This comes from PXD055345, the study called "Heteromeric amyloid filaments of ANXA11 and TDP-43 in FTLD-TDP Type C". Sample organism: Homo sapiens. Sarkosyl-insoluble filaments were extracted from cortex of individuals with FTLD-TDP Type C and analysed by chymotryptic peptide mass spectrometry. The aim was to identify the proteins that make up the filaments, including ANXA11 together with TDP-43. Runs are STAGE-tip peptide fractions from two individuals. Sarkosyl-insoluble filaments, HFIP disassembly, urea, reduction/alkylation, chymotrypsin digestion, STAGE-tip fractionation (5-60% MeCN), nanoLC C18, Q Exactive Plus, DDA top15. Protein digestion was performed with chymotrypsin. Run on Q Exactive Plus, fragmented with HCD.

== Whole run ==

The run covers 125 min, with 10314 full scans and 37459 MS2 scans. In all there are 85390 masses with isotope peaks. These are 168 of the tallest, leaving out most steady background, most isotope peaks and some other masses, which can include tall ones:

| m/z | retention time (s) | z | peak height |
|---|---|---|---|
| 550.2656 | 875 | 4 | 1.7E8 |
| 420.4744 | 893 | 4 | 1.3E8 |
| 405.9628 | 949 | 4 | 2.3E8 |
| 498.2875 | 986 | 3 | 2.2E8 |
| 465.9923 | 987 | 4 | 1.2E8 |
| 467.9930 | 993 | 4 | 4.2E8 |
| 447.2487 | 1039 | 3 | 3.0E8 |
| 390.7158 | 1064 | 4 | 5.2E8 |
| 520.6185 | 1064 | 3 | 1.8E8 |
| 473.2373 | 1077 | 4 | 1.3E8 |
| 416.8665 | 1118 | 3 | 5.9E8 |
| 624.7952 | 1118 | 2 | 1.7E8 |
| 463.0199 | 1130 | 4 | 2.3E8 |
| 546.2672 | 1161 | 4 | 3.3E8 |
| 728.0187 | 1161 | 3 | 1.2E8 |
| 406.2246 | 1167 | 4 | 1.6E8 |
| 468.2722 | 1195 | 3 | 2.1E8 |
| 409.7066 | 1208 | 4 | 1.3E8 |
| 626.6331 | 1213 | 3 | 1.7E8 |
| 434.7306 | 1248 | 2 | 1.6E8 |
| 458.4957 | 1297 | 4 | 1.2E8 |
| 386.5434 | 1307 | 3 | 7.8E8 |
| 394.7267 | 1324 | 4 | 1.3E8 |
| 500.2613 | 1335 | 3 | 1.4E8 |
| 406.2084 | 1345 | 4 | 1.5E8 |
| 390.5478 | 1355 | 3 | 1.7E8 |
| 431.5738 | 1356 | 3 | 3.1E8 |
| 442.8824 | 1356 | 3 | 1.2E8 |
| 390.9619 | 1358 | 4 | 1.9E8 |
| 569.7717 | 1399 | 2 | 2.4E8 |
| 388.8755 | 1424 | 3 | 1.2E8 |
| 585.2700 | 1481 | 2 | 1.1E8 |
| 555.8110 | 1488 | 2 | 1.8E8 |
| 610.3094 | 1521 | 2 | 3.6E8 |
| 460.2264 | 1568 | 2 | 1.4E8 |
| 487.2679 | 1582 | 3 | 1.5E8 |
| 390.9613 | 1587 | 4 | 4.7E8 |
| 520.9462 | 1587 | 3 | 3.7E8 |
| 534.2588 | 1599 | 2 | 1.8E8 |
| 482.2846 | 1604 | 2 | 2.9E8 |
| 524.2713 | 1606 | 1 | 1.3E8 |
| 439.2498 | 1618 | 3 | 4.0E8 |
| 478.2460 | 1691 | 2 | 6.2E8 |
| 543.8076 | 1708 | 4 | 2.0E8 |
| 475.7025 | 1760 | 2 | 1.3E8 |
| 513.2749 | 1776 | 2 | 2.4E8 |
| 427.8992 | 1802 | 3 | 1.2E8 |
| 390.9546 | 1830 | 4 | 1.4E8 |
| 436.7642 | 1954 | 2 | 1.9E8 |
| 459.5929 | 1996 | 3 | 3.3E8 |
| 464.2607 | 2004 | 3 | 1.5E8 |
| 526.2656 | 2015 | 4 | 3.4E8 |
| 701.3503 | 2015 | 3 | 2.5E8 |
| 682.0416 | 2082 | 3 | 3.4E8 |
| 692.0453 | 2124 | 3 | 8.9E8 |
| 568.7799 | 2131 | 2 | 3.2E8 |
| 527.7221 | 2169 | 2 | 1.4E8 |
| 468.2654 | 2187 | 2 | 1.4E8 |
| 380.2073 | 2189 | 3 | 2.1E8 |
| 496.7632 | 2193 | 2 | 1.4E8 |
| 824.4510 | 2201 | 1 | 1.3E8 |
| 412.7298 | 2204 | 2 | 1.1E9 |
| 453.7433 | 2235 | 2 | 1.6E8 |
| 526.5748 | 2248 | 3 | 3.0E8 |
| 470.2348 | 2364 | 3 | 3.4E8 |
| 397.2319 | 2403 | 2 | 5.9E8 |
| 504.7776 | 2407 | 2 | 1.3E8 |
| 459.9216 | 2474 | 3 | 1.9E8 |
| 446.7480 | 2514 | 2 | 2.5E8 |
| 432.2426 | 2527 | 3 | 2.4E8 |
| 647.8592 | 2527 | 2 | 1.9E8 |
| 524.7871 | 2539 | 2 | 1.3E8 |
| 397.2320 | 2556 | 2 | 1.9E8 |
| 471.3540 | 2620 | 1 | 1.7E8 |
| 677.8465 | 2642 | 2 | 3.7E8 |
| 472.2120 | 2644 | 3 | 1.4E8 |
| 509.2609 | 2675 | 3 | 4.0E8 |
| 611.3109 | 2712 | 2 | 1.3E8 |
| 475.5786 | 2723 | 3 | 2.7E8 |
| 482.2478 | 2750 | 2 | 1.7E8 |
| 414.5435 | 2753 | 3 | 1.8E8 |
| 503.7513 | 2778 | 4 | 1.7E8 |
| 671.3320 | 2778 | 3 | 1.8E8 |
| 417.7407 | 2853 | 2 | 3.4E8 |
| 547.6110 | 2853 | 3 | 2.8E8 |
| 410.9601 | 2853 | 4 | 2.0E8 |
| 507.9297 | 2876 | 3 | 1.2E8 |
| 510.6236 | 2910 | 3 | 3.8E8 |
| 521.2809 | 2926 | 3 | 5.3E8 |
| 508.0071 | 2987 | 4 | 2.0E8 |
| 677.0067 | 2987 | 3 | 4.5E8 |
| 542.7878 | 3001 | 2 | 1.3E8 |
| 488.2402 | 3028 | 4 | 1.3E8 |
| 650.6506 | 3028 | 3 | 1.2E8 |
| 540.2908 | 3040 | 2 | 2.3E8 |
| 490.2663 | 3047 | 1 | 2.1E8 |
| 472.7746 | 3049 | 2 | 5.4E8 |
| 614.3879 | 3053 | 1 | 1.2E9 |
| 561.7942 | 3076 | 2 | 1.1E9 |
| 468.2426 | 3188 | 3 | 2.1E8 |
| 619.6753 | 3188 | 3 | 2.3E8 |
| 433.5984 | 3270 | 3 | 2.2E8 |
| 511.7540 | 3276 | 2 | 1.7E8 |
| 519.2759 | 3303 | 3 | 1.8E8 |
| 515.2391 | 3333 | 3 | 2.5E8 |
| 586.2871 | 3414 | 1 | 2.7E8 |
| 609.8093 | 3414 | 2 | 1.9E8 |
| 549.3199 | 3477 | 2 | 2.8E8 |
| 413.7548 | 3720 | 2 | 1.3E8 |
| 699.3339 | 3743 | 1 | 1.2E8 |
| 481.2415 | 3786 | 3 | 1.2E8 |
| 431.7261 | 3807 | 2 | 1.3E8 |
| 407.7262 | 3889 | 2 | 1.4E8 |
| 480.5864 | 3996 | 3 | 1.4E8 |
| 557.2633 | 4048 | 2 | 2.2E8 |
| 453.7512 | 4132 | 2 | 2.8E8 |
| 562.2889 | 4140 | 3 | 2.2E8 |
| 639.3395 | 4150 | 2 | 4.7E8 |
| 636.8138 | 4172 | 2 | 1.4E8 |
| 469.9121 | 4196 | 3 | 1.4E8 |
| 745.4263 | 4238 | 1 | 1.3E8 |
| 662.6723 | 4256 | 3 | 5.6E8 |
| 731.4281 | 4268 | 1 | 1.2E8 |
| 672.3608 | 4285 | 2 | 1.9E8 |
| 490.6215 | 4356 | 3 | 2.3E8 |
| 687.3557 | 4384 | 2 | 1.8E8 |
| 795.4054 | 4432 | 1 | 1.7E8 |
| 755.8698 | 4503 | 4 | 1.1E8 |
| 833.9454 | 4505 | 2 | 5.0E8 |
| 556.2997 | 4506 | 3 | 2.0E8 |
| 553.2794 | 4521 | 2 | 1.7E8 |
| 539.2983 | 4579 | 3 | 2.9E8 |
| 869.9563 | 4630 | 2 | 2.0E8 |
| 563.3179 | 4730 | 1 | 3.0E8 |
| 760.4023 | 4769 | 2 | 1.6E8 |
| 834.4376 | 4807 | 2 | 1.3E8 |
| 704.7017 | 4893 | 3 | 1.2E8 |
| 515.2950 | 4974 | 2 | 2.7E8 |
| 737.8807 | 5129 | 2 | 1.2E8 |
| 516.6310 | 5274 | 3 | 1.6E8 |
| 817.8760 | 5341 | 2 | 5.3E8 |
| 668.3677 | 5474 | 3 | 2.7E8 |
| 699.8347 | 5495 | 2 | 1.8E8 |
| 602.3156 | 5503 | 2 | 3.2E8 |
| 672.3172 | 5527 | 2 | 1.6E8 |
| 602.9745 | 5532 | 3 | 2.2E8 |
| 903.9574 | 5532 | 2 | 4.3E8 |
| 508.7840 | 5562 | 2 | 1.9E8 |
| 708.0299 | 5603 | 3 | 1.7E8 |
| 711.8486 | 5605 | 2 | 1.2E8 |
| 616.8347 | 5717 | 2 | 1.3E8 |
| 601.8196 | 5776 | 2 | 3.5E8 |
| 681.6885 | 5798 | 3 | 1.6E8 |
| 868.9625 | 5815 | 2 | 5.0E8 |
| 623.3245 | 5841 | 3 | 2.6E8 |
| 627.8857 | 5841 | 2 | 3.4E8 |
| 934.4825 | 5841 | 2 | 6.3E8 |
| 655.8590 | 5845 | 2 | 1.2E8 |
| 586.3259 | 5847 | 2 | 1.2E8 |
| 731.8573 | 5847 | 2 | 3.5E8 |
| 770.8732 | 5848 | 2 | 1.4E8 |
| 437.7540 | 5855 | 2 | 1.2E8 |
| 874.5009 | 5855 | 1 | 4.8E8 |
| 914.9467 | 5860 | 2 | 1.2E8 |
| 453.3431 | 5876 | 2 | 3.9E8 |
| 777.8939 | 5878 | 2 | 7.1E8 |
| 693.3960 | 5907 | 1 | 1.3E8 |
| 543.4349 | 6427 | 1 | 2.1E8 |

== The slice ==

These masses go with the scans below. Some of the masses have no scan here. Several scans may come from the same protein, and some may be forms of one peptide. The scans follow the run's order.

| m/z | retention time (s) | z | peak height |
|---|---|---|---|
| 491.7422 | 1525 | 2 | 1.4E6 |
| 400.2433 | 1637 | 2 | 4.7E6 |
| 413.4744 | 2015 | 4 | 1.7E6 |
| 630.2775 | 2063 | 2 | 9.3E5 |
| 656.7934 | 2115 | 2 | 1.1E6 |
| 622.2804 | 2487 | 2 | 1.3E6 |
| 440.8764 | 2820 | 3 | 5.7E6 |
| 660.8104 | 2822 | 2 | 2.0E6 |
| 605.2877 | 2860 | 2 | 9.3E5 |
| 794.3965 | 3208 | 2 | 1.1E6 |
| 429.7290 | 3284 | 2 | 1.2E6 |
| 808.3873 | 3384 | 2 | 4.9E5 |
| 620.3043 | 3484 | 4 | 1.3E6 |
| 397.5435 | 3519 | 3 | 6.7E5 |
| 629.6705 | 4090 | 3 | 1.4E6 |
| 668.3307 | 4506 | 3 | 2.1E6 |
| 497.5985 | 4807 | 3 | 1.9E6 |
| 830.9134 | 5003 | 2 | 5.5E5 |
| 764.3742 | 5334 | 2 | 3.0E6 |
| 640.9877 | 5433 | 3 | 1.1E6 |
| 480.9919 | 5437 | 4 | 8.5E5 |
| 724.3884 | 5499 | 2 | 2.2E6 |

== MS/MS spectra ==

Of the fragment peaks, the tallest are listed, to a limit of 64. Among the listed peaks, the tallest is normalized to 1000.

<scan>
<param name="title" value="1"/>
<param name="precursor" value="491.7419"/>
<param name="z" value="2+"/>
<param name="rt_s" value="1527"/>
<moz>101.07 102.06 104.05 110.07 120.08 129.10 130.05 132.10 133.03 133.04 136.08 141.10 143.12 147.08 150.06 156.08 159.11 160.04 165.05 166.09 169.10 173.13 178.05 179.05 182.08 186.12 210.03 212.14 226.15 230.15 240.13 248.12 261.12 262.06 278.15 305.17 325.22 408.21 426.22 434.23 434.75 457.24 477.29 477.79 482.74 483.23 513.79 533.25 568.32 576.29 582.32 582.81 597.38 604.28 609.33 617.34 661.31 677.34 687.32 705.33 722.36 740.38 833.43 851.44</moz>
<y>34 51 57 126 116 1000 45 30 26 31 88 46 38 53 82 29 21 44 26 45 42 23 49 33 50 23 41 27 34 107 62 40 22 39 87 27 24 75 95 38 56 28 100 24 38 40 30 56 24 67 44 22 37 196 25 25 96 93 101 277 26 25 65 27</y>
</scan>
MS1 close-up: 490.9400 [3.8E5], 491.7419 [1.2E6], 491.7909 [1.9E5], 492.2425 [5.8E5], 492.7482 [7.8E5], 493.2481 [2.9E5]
Likeliest peptide: DRNFATKM
Certainty: very high
Explained peaks:
104.05 M immonium
120.08 F immonium
150.06 y1+
261.12 y2-NH3+
278.15 y2+
408.21 b7-H2O++
434.23 y7++
482.74 p-H2O++
483.23 p-NH3++
533.25 b4+
576.29 a5+
604.28 b5+
677.34 a6+
687.32 b6-H2O+
705.33 b6+
833.43 b7+

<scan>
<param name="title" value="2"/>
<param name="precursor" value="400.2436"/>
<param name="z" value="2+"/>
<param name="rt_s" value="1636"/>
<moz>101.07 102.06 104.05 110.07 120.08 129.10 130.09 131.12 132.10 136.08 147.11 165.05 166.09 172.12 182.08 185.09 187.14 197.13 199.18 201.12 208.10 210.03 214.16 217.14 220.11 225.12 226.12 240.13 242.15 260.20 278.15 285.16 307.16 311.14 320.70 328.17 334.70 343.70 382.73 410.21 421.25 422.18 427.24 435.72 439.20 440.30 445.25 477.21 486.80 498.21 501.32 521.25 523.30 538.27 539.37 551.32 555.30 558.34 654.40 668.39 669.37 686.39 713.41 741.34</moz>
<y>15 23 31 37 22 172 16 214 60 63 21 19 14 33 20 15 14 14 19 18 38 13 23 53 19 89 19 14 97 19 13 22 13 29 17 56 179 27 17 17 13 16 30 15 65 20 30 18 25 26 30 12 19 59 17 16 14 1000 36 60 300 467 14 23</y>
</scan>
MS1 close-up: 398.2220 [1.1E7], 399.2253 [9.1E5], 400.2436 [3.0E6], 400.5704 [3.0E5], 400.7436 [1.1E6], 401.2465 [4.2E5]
Likeliest peptide: IQGNRVL
Certainty: high
Close rivals: LQGVRNI - very low
The fragments do not clearly separate these candidates.
Explained peaks, taking the likeliest candidate:
101.07 Q immonium
132.10 y1+
214.16 a2+
225.12 b2-NH3+
242.15 b2+
285.16 b5++
328.17 internal GNR
334.70 b6++
343.70 y6++
427.24 internal GNRV
501.32 y4+
558.34 y5+
668.39 b6+
669.37 y6-NH3+
686.39 y6+

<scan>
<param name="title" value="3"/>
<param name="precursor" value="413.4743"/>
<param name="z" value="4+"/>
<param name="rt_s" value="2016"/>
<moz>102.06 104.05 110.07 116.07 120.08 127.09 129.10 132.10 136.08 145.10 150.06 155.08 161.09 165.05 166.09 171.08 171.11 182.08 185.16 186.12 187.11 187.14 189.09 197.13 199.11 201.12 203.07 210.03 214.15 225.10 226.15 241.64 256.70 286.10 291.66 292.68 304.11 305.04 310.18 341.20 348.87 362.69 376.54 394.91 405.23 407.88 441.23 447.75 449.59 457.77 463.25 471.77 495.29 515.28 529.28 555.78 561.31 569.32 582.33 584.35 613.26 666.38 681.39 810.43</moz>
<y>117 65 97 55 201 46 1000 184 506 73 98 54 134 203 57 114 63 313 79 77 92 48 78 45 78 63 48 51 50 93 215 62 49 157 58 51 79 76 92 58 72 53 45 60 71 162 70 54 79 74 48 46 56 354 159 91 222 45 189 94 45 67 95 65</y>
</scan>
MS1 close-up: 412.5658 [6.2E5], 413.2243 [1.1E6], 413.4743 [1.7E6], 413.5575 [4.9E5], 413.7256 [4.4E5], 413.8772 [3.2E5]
Likeliest peptide: TSDPKPTIEVSGKKY via the M+1 peak
Certainty: very high
Explained peaks:
102.06 E immonium
136.08 Y immonium
161.09 a2+
171.08 b2-H2O+
182.08 y1+
189.09 b2+
286.10 b3-H2O+
291.66 y5++
304.11 b3+
310.18 y2+
341.20 y6++
441.23 internal PTIE
449.59 y12+++
495.29 y4+
561.31 y10++
582.33 y5+
666.38 internal PKPTIE
681.39 y6+
810.43 y7+

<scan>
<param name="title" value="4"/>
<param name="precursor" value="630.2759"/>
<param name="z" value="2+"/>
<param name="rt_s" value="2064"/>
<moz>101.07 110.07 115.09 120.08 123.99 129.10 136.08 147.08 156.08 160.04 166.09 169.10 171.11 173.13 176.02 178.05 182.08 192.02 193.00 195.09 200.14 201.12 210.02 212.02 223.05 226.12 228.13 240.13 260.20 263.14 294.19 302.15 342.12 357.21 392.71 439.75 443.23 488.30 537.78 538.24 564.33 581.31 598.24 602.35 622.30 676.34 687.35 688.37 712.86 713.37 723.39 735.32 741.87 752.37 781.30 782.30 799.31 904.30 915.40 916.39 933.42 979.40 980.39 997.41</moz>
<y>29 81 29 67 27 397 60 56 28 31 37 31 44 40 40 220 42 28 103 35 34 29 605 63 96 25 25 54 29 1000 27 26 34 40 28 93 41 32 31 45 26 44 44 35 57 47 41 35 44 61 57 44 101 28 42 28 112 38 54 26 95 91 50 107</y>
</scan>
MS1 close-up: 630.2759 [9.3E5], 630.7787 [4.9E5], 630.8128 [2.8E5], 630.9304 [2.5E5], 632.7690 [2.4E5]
Likeliest peptide: GHM[Oxidation]QQGGSPTPF
Certainty: very high
Explained peaks:
101.07 Q immonium
110.07 H immonium
120.08 F immonium
166.09 y1+
195.09 b2+
263.14 y2+
342.12 b3+
443.23 y4-H2O+
598.24 b5+
735.32 b8-CH4SO+
781.30 b8-H2O+
799.31 b8+
933.42 b10-CH4SO+
979.40 b10-H2O+
980.39 b10-NH3+
997.41 b10+

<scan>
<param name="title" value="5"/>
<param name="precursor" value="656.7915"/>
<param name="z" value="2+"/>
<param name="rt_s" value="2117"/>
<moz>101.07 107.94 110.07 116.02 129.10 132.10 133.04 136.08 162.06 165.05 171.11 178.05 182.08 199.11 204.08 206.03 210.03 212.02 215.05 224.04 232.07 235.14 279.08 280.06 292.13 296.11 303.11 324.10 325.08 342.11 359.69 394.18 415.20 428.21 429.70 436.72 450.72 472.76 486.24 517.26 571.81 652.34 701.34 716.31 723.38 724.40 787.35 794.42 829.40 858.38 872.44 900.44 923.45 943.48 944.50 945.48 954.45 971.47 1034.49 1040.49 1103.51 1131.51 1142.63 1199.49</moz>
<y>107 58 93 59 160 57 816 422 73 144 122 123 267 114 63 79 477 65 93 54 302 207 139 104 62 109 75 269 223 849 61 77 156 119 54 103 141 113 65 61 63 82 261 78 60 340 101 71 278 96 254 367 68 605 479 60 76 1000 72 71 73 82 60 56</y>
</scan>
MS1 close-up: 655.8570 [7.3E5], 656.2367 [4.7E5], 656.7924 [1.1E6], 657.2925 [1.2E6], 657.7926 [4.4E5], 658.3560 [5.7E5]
Likeliest peptide: IGMRNEQAAC[Carbamidomethyl]Y
Certainty: very high
Explained peaks:
101.07 Q immonium
133.04 C(cam) immonium
136.08 Y immonium
171.11 b2+
182.08 y1+
303.11 internal AAC[Carbamidomethyl]
324.10 y2-H2O+
342.11 y2+
415.20 b7++
450.72 b8++
486.24 b9++
701.34 b6+
829.40 b7+
872.44 a8+
900.44 b8+
943.48 a9+
954.45 b9-NH3+
971.47 b9+
1103.51 a10+
1131.51 b10+
1199.49 y10+

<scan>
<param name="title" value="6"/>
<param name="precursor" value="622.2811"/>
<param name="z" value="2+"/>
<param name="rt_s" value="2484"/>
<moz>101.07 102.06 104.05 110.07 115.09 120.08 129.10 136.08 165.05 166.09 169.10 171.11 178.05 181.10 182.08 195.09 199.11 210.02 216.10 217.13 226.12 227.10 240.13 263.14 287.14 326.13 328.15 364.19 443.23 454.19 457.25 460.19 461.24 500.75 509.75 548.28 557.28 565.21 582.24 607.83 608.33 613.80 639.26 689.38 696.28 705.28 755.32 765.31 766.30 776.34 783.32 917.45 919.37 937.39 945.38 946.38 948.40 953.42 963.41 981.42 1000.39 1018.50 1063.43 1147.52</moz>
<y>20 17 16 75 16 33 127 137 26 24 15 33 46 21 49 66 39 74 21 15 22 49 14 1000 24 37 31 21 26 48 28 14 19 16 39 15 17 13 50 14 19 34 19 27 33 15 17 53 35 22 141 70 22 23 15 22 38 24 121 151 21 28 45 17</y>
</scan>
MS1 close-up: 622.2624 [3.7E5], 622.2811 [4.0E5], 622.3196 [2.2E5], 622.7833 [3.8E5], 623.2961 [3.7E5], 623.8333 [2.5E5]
Relative to scan 4, this peptide measures about 15.99 Da lighter. Recurring here: that scan's b2+, y1+ and y2+. Moved by the same mass: that scan's b3+ to 326.13, b5+ to 582.24, b8+ to 783.32, b10+ to 981.42.
Likeliest peptide: GHMQQGGSPTPF
Certainty: very high
Explained peaks:
101.07 Q immonium
104.05 M immonium
110.07 H immonium
120.08 F immonium
166.09 y1+
171.11 internal PT-CO
181.10 internal PT-H2O
195.09 b2+
199.11 internal PT
263.14 y2+
326.13 b3+
364.19 y3+
443.23 y4-H2O+
454.19 b4+
461.24 y4+
548.28 y5+
565.21 b5-NH3+
582.24 b5+
639.26 b6+
696.28 b7+
765.31 b8-H2O+
766.30 b8-NH3+
783.32 b8+
963.41 b10-H2O+
981.42 b10+

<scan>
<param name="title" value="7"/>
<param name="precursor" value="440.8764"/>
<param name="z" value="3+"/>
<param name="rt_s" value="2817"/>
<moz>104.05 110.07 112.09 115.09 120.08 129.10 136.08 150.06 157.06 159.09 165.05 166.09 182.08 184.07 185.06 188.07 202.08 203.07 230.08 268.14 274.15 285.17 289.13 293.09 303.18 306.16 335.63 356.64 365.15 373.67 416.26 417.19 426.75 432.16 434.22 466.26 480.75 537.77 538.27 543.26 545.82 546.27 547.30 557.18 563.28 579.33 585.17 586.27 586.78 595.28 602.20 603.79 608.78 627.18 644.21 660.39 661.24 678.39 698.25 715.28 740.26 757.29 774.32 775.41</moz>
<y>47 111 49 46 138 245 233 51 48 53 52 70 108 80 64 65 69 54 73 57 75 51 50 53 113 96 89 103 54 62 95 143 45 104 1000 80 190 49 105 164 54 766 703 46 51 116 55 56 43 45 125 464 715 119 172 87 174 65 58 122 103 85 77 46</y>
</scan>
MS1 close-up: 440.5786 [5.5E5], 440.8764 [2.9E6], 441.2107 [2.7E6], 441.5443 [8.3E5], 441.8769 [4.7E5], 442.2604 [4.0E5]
Likeliest peptide: NDC[Carbamidomethyl]RDIIQRM
Certainty: very high
Explained peaks:
104.05 M immonium
112.09 R-NH3 immonium
150.06 y1+
202.08 a2+
230.08 b2+
274.15 y4++
285.17 internal QR
289.13 y2-NH3+
306.16 y2+
417.19 y3-NH3+
432.16 internal DC[Carbamidomethyl]R
434.22 y3+
466.26 y7++
537.77 y8-NH3++
546.27 y8++
547.30 y4+
603.79 y9++
644.21 b5-NH3+
660.39 y5+
661.24 b5+
757.29 b6-NH3+
774.32 b6+
775.41 y6+

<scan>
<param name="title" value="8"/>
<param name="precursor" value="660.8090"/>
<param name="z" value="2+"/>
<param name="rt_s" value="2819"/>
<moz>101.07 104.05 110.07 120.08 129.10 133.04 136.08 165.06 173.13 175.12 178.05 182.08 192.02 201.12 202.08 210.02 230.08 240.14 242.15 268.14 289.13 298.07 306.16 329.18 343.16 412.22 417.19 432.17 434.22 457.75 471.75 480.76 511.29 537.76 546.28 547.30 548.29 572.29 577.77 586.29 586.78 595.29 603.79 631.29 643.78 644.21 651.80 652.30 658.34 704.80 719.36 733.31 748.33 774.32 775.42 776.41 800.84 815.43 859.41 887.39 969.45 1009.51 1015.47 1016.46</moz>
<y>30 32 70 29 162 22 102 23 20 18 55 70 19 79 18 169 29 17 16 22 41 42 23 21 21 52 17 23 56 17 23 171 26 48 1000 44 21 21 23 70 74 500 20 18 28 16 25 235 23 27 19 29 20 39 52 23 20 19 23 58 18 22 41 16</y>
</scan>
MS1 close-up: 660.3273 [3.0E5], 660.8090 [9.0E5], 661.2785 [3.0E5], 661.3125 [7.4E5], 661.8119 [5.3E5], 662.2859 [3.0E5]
Same neutral mass as scan 7, in a different charge state and at about the same time. The peaks in common include that scan's b2+, b6+, y2+, y3+, y4+, y6+, y8++ and y9++.
Likeliest peptide: NDC[Carbamidomethyl]RDIIQRM
Certainty: very high
Explained peaks:
101.07 Q immonium
104.05 M immonium
133.04 C(cam) immonium
202.08 a2+
230.08 b2+
242.15 internal IQ
289.13 y2-NH3+
306.16 y2+
417.19 y3-NH3+
432.17 internal DC[Carbamidomethyl]R
434.22 y3+
457.75 y7-NH3++
537.76 y8-NH3++
546.28 y8++
547.30 y4+
577.77 b9-NH3++
586.29 b9++
603.79 y9++
644.21 b5-NH3+
651.80 p-H2O++
652.30 p-NH3++
774.32 b6+
775.42 y6+
859.41 a7+
887.39 b7+
1015.47 b8+

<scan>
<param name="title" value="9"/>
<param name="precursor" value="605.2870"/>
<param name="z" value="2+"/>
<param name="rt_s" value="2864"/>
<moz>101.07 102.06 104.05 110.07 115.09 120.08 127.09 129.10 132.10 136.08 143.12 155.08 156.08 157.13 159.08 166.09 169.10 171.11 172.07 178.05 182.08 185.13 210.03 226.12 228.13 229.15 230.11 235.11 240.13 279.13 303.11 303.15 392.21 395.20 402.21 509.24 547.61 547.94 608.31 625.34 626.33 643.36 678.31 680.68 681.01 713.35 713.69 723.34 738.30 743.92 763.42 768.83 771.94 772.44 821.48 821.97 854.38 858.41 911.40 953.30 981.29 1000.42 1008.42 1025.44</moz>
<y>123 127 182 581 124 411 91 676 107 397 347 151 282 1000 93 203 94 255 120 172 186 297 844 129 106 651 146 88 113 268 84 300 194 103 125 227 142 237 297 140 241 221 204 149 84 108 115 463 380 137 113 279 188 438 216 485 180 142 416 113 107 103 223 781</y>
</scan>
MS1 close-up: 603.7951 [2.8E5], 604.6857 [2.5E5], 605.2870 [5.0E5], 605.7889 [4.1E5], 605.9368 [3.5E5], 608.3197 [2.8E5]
Likeliest peptide: AINGMDVNGRY
Certainty: very high
Explained peaks:
104.05 M immonium
136.08 Y immonium
157.13 a2+
182.08 y1+
185.13 b2+
303.11 internal NGM
395.20 y3+
509.24 y4+
608.31 y5+
723.34 y6+
854.38 y7+
911.40 y8+
1008.42 y9-NH3+
1025.44 y9+

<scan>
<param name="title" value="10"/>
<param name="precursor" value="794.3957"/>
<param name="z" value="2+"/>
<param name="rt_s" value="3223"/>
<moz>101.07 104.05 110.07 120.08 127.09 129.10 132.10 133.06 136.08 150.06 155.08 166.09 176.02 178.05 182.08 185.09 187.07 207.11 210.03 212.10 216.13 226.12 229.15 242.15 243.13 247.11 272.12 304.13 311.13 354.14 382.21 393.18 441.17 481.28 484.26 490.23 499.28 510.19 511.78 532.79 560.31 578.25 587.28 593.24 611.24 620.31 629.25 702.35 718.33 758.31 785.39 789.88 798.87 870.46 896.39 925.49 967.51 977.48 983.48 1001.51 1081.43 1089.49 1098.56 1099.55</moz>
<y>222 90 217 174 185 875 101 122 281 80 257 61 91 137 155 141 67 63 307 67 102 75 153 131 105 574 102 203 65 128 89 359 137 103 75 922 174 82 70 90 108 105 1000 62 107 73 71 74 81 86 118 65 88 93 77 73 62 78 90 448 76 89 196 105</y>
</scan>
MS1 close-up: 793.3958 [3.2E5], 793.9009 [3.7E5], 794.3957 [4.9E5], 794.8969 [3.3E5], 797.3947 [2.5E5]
Likeliest peptide: [Acetyl]-AASKVKQDMPPPGGY
Certainty: very high
Explained peaks:
101.07 Q immonium
104.05 M immonium
127.09 internal PG-CO
136.08 Y immonium
155.08 internal PG
182.08 y1+
185.09 b2+
212.10 internal PGG
216.13 internal SK
272.12 b3+
382.21 b4-H2O+
393.18 y4+
481.28 b5-H2O+
490.23 y5+
499.28 b5+
587.28 y6+
702.35 y13++
718.33 y7+
785.39 p-H2O++
870.46 b8+
1001.51 b9+
1089.49 y10+
1098.56 b10+

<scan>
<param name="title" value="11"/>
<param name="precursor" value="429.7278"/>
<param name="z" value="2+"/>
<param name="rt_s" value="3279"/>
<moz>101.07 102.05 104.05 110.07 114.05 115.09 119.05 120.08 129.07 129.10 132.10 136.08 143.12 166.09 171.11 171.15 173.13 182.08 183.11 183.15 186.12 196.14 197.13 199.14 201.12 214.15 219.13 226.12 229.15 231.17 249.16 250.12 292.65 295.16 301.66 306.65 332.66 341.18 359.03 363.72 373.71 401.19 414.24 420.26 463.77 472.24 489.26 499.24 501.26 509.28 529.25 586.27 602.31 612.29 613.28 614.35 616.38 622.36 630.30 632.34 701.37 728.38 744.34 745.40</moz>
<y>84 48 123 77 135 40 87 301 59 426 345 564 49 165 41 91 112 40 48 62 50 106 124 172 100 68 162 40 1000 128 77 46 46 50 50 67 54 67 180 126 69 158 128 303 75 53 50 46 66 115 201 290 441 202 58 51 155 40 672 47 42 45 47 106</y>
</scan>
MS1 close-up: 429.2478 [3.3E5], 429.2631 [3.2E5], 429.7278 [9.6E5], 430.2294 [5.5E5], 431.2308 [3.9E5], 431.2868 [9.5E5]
Likeliest peptide: [Acetyl]-AMRQTPL
Certainty: very high
Explained peaks:
101.07 Q immonium
104.05 M immonium
114.05 b1+
132.10 y1+
229.15 y2+
306.65 b5-H2O++
401.19 b3+
501.26 a4+
529.25 b4+
602.31 a5+
612.29 b5-H2O+
630.30 b5+
745.40 y6+

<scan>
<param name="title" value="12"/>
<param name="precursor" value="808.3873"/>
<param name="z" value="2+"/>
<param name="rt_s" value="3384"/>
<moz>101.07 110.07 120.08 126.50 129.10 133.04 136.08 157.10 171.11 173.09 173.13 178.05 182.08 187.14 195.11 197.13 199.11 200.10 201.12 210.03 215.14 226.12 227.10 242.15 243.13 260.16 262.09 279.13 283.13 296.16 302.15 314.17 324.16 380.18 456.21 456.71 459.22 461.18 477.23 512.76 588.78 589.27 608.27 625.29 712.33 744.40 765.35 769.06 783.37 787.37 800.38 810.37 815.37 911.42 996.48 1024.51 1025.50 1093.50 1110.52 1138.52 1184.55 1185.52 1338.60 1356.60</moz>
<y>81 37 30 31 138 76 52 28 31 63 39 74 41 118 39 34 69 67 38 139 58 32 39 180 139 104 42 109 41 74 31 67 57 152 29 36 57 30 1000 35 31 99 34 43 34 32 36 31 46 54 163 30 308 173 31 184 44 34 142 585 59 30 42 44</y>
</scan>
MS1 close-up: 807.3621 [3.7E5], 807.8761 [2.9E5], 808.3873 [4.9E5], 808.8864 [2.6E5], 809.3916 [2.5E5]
Likeliest peptide: TLSEGHSAQIC[Carbamidomethyl]TAQL
Certainty: very high
Explained peaks:
101.07 Q immonium
110.07 H immonium
133.04 C(cam) immonium
187.14 a2+
197.13 b2-H2O+
215.14 b2+
242.15 y2-H2O+
243.13 y2-NH3+
260.16 y2+
314.17 y3-NH3+
456.21 b9++
461.18 internal C[Carbamidomethyl]TAQ
512.76 b10++
625.29 b6+
712.33 b7+
765.35 b8-H2O+
783.37 b8+
911.42 b9+
1024.51 b10+
1184.55 b11+
1338.60 b13-H2O+
Probable co-eluting peptide: YGPRDPEPPEPPTY, 2+, precursor 807.87. Ions: y1+ 182.08, y2+ 283.13, y3+ 380.18, y4+ 477.23, b5+ 589.27, y7+ 800.38, b7+ 815.37, b10+ 1138.52

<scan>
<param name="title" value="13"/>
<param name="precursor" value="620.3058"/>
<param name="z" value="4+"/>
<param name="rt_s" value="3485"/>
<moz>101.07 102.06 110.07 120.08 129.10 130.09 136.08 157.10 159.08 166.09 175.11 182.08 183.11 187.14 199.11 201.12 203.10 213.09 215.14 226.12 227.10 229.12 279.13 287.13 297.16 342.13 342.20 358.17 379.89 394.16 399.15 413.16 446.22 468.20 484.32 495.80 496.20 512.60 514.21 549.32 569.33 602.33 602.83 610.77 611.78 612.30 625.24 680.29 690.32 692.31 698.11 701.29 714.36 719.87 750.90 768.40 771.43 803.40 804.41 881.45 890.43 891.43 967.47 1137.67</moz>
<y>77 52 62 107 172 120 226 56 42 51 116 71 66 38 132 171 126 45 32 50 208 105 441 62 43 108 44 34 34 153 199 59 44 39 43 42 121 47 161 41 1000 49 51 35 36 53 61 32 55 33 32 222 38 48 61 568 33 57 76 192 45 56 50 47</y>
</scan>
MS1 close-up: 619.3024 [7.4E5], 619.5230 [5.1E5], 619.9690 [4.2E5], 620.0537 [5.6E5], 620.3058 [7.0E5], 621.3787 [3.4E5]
Likeliest peptide: TTPEDATPEPGEDPRVTRAKYF via the M+1 peak
Certainty: high
Explained peaks:
102.06 E immonium
120.08 F immonium
136.08 Y immonium
166.09 y1+
175.11 a2+
203.10 b2+
342.13 internal PED
379.89 y9+++
399.15 internal PGED
413.16 internal PEDA
496.20 internal PGEDP
512.60 y13+++
514.21 internal PEDAT
569.33 y9++
625.24 internal PEPGED
719.87 y12++
768.40 y13++
881.45 y15++

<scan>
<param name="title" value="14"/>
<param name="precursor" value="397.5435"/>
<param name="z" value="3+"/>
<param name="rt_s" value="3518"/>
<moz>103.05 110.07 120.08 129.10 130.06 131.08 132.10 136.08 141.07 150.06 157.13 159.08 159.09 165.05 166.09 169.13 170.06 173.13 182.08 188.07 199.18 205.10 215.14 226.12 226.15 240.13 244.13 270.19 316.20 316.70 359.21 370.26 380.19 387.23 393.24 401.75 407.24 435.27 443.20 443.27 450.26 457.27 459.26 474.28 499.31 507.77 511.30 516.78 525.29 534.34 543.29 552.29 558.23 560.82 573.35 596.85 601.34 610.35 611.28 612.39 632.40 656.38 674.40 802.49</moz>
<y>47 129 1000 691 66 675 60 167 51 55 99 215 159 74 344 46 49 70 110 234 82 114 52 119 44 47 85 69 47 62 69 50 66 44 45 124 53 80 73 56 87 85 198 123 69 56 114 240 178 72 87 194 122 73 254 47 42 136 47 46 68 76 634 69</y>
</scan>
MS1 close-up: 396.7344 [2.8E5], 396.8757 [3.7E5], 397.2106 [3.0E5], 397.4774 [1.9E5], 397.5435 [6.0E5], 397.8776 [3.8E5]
Likeliest peptide: SADDKTVRLW
Certainty: very high
Explained peaks:
131.08 a2+
141.07 b2-H2O+
159.08 b2+
159.09 W immonium
205.10 y1+
393.24 y6-NH3++
401.75 y6++
450.26 y7-H2O++
459.26 y7++
474.28 y3+
507.77 y8-H2O++
516.78 y8++
543.29 y9-H2O++
552.29 y9++
573.35 y4+
656.38 y5-H2O+
674.40 y5+
802.49 y6+

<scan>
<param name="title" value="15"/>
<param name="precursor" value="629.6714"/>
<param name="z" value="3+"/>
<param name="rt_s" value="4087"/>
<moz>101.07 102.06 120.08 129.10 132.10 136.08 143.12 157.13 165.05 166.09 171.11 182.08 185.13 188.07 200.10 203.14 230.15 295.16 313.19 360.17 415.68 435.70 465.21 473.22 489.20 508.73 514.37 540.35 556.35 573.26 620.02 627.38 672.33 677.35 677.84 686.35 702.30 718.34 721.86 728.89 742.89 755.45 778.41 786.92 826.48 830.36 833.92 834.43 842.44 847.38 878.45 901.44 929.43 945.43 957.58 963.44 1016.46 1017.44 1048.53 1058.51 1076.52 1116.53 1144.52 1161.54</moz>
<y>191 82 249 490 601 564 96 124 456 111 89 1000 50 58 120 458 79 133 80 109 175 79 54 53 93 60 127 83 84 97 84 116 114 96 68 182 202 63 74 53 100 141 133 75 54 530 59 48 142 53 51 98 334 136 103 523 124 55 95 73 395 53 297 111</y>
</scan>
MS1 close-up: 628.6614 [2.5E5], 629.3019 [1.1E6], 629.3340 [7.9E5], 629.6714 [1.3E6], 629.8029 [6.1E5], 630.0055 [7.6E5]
Likeliest peptide: AERSEEQVSGAKVIAQAL via the M+1 peak
Certainty: very high
Explained peaks:
101.07 Q immonium
102.06 E immonium
132.10 y1+
185.13 y2-H2O+
203.14 y2+
313.19 y3-H2O+
415.68 b7++
465.21 b8++
508.73 b9++
573.26 b5+
677.84 b13-NH3++
686.35 b13++
702.30 b6+
742.89 b14++
778.41 b15++
830.36 b7+
833.92 b16-NH3++
842.44 b16++
901.44 a8+
929.43 b8+
957.58 y10+
1016.46 b9+
1116.53 a11+
1144.52 b11+

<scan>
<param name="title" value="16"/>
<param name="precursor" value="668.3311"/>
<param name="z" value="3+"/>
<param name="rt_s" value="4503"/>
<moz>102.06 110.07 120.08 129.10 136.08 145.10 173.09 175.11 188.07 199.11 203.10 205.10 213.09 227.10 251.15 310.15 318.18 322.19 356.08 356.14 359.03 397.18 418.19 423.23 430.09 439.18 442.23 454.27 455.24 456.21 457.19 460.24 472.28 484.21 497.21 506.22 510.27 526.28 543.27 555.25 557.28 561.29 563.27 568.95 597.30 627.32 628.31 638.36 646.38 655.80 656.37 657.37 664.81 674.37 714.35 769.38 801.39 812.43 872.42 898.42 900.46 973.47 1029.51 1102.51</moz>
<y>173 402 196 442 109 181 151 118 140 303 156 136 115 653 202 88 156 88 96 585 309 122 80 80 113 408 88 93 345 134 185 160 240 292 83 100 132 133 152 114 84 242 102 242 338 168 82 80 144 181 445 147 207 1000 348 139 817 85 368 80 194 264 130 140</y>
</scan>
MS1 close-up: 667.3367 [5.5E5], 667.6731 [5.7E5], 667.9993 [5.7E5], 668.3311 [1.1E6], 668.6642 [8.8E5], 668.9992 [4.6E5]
Likeliest peptide: TTKETIPEETASSTAHLW via the M+1 peak
Certainty: very high
Explained peaks:
102.06 E immonium
110.07 H immonium
145.10 internal TA-CO
173.09 internal TA
175.11 a2+
199.11 internal PE-CO
203.10 b2+
205.10 y1+
227.10 internal PE
251.15 internal HL
310.15 internal TAH
318.18 y2+
322.19 internal AHL
356.14 internal PEE
397.18 internal STAH
423.23 internal TAHL
442.23 b4-H2O+
455.24 y3+
457.19 internal PEET
460.24 b4+
472.28 internal KETI
526.28 y4+
543.27 b5-H2O+
561.29 b5+
627.32 y5+
646.38 a6+
655.80 y12-H2O++
664.81 y12++
674.37 b6+
714.35 y6+
801.39 y7+
872.42 y8+
900.46 b8+
973.47 y9+
1029.51 b9+
1102.51 y10+

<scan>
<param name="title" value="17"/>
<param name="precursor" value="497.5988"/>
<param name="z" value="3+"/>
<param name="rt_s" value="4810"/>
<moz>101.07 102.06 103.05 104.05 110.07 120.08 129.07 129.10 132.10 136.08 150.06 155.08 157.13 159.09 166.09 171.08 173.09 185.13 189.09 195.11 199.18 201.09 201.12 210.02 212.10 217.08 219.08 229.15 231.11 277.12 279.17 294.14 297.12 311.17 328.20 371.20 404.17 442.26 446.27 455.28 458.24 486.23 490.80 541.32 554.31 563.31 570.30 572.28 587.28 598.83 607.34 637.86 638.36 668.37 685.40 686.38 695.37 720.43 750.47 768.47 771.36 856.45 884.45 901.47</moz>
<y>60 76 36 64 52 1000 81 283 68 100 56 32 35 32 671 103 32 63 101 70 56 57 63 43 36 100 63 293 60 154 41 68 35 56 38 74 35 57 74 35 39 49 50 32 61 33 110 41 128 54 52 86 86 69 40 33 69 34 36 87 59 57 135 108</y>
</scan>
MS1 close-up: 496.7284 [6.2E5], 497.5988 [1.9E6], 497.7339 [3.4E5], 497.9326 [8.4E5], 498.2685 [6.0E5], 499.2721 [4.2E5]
Likeliest peptide: TDVRDPSLKLAEF
Certainty: very high
Explained peaks:
102.06 E immonium
120.08 F immonium
157.13 internal LA-CO
166.09 y1+
173.09 internal AE-CO
185.13 internal LA
189.09 a2+
201.09 internal AE
201.12 internal SL
217.08 b2+
277.12 y2-H2O+
294.14 b5++
371.20 internal DVR
442.26 internal KLAE
486.23 internal DVRD
554.31 b10-H2O++
563.31 b10++
587.28 b5+
598.83 b11++
607.34 y5+
637.86 y11++
638.36 y11++ iso1
695.37 y12++
720.43 y6+
771.36 b7+
856.45 a8+
884.45 b8+

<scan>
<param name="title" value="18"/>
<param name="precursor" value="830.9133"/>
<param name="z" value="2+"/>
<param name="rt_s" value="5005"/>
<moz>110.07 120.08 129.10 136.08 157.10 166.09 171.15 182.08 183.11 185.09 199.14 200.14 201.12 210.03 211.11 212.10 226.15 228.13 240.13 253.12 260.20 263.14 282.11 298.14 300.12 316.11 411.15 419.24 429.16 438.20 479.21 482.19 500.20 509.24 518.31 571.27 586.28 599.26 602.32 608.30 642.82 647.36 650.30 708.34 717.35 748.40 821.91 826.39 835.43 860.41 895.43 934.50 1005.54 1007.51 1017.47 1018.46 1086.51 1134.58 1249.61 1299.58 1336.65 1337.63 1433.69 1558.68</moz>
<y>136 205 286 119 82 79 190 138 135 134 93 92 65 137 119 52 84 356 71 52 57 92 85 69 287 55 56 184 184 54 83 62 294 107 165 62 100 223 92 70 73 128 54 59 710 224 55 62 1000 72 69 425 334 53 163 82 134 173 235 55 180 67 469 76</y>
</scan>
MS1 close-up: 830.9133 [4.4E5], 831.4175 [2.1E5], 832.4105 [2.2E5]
Likeliest peptide: INPSDEAVSTEVRLM
Certainty: very high
Explained peaks:
157.10 internal PS-CO
185.09 internal PS
200.14 a2+
211.11 b2-NH3+
212.10 internal NP
228.13 b2+
263.14 y2+
282.11 internal PSD-H2O
300.12 internal PSD
316.11 internal DEA
419.24 y3+
429.16 internal PSDE
500.20 internal PSDEA
509.24 b5-H2O+
518.31 y4+
599.26 internal PSDEAV
647.36 y5+
708.34 y13-H2O++
717.35 y13++
748.40 y6+
821.91 p-H2O++
826.39 b8+
835.43 y7+
934.50 y8+
1005.54 y9+
1134.58 y10+
1249.61 y11+
1336.65 y12+
1433.69 y13+

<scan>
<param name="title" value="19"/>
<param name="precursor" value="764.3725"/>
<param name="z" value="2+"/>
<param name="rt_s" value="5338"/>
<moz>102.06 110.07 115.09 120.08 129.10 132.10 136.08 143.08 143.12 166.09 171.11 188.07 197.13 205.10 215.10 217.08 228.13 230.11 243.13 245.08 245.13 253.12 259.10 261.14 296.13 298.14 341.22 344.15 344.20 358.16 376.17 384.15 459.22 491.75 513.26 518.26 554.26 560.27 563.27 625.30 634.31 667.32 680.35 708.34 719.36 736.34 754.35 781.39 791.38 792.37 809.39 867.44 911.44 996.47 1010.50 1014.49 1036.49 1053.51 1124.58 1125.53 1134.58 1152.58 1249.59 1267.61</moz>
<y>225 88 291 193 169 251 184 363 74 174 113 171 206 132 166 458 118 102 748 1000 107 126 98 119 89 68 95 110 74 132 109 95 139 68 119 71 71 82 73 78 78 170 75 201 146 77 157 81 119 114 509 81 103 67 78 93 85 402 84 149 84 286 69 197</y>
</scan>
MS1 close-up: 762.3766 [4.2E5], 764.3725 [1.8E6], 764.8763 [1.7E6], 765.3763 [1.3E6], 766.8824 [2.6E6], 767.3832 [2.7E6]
Likeliest peptide: not identified

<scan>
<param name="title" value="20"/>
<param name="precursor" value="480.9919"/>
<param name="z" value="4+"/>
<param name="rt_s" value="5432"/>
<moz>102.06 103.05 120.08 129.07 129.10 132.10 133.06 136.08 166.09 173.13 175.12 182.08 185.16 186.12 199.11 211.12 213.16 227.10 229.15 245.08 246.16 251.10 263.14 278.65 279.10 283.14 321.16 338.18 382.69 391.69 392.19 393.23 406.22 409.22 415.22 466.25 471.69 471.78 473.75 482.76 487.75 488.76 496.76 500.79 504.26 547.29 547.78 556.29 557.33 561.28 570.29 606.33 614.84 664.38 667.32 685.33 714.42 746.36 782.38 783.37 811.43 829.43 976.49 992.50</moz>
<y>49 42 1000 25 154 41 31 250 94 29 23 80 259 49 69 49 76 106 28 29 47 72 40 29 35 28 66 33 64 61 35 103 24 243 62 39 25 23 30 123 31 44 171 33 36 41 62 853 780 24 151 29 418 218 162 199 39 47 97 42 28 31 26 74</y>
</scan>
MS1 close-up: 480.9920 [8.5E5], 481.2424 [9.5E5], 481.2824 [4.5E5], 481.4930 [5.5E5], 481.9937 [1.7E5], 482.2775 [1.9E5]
Likeliest peptide: AGKSKIEDYFPEFARY
Certainty: very high
Explained peaks:
102.06 E immonium
120.08 b3-H2O++
129.07 b2+
136.08 Y immonium
182.08 y1+
186.12 internal GK
199.11 internal PE-CO
227.10 internal PE
245.08 internal ED
251.10 internal DY-CO
278.65 y4++
279.10 internal DY
321.16 y2-NH3+
338.18 y2+
382.69 y6-H2O++
391.69 y6++
392.19 y3-NH3+
409.22 y3+
415.22 b8++
487.75 b9-H2O++
496.76 b9++
504.26 internal EFAR
556.29 y4+
561.28 b10-H2O++
570.29 b10++
667.32 y5-H2O+
685.33 y5+
714.42 b7+
782.38 y6+
811.43 b8-H2O+
829.43 b8+
992.50 b9+

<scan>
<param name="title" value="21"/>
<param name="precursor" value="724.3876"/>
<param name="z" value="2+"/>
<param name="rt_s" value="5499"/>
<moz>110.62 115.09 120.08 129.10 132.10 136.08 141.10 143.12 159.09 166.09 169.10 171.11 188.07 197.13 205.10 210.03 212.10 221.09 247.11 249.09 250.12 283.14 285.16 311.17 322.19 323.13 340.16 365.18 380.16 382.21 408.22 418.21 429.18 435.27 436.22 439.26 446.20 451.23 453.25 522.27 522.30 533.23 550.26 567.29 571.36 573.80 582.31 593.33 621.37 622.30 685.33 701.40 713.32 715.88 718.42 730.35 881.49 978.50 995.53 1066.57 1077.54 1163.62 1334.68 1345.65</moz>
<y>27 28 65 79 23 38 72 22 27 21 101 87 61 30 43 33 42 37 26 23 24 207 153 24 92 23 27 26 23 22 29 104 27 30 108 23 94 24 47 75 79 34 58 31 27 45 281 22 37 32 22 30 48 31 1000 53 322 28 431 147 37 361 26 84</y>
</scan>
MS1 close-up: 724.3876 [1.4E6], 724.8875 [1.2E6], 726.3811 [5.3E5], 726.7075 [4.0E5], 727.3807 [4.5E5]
Likeliest peptide: LGNPANYPVSIRF
Certainty: very high
Explained peaks:
120.08 F immonium
136.08 Y immonium
141.10 internal PA-CO
143.12 a2+
166.09 y1+
169.10 internal PA
171.11 b2+
197.13 internal PV
212.10 internal NP
283.14 internal NPA
285.16 b3+
322.19 y2+
340.16 internal GNPA
365.18 b4-NH3+
382.21 b4+
435.27 y3+
436.22 b5-NH3+
446.20 internal PANY
453.25 b5+
522.30 y4+
550.26 b6-NH3+
567.29 b6+
573.80 y10-NH3++
582.31 y10++
621.37 y5+
701.40 y6-NH3+
713.32 b7-NH3+
715.88 p-NH3++
718.42 y6+
730.35 b7+
881.49 y7+
978.50 y8-NH3+
995.53 y8+
1066.57 y9+
1163.62 y10+
1334.68 y12+

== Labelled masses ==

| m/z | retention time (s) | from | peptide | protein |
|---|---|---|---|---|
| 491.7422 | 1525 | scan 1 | DRNFATKM | PFKM |
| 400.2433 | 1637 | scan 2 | IQGNRVL | PFKM |
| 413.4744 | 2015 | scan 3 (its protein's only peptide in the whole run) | TSDPKPTIEVSGKKY via the M+1 peak | GSR (rests on one peptide) |
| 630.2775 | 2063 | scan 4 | GHM[Oxidation]QQGGSPTPF | PFKM |
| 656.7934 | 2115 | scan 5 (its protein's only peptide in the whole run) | IGMRNEQAAC[Carbamidomethyl]Y | HACL1 (rests on one peptide) |
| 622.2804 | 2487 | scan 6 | GHMQQGGSPTPF | PFKM |
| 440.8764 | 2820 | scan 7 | NDC[Carbamidomethyl]RDIIQRM | GNAS (or a close relative) |
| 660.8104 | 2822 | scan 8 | NDC[Carbamidomethyl]RDIIQRM | GNAS (or a close relative) |
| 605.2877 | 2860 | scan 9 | AINGMDVNGRY | TRAPPC4 |
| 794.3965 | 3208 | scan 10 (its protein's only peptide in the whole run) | [Acetyl]-AASKVKQDMPPPGGY | NDUFA13 (rests on one peptide) |
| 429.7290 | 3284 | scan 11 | [Acetyl]-AMRQTPL | STRAP |
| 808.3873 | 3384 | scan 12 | TLSEGHSAQIC[Carbamidomethyl]TAQL | VPS13A |
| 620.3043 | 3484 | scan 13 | TTPEDATPEPGEDPRVTRAKYF via the M+1 peak | GNAS |
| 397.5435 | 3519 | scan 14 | SADDKTVRLW | STRAP |
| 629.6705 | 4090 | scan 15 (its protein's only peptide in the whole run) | AERSEEQVSGAKVIAQAL via the M+1 peak | HACL1 (rests on one peptide) |
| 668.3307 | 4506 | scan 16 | TTKETIPEETASSTAHLW via the M+1 peak | VPS13A |
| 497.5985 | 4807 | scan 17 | TDVRDPSLKLAEF | VPS13A |
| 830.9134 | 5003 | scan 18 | INPSDEAVSTEVRLM | MAP1B |
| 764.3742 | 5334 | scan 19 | not assigned | - |
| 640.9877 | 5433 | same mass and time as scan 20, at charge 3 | AGKSKIEDYFPEFARY | GNAS |
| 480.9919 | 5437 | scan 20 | AGKSKIEDYFPEFARY | GNAS |
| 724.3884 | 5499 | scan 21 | LGNPANYPVSIRF | TRAPPC4 |

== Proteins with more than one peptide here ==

- Scans 1, 2, 4 and 6: 3 peptides of ATP-dependent 6-phosphofructokinase, muscle type (PFKM, P08237). These scans cover residues 428-434 and 660-679 of its 780 residues.
- Scans 5 and 15: 2 peptides of 2-hydroxyacyl-CoA lyase 1 (HACL1, Q9UJ83). These scans cover residues 7-24 and 55-65 of its 578 residues.
- Scans 7, 8, 13 and 20: 3 peptides of Guanine nucleotide-binding protein G(s) subunit alpha isoforms short (GNAS, P63092). These scans cover residues 303-340 and 377-386 of its 394 residues. 1 of the peptides could also come from a close relative.
- Scans 9 and 21: 2 peptides of Trafficking protein particle complex subunit 4 (TRAPPC4, Q9Y296). These scans cover residues 65-75 and 86-98 of its 219 residues.
- Scans 11 and 14: 2 peptides of Serine-threonine kinase receptor-associated protein (STRAP, Q9Y3F4). These scans cover residues 2-8 and 160-169 of its 350 residues.
- Scans 12, 16 and 17: 3 peptides of Intermembrane lipid transfer protein VPS13A (VPS13A, Q96RL7). These scans cover residues 1418-1430, 1670-1687 and 2134-2148 of its 3174 residues.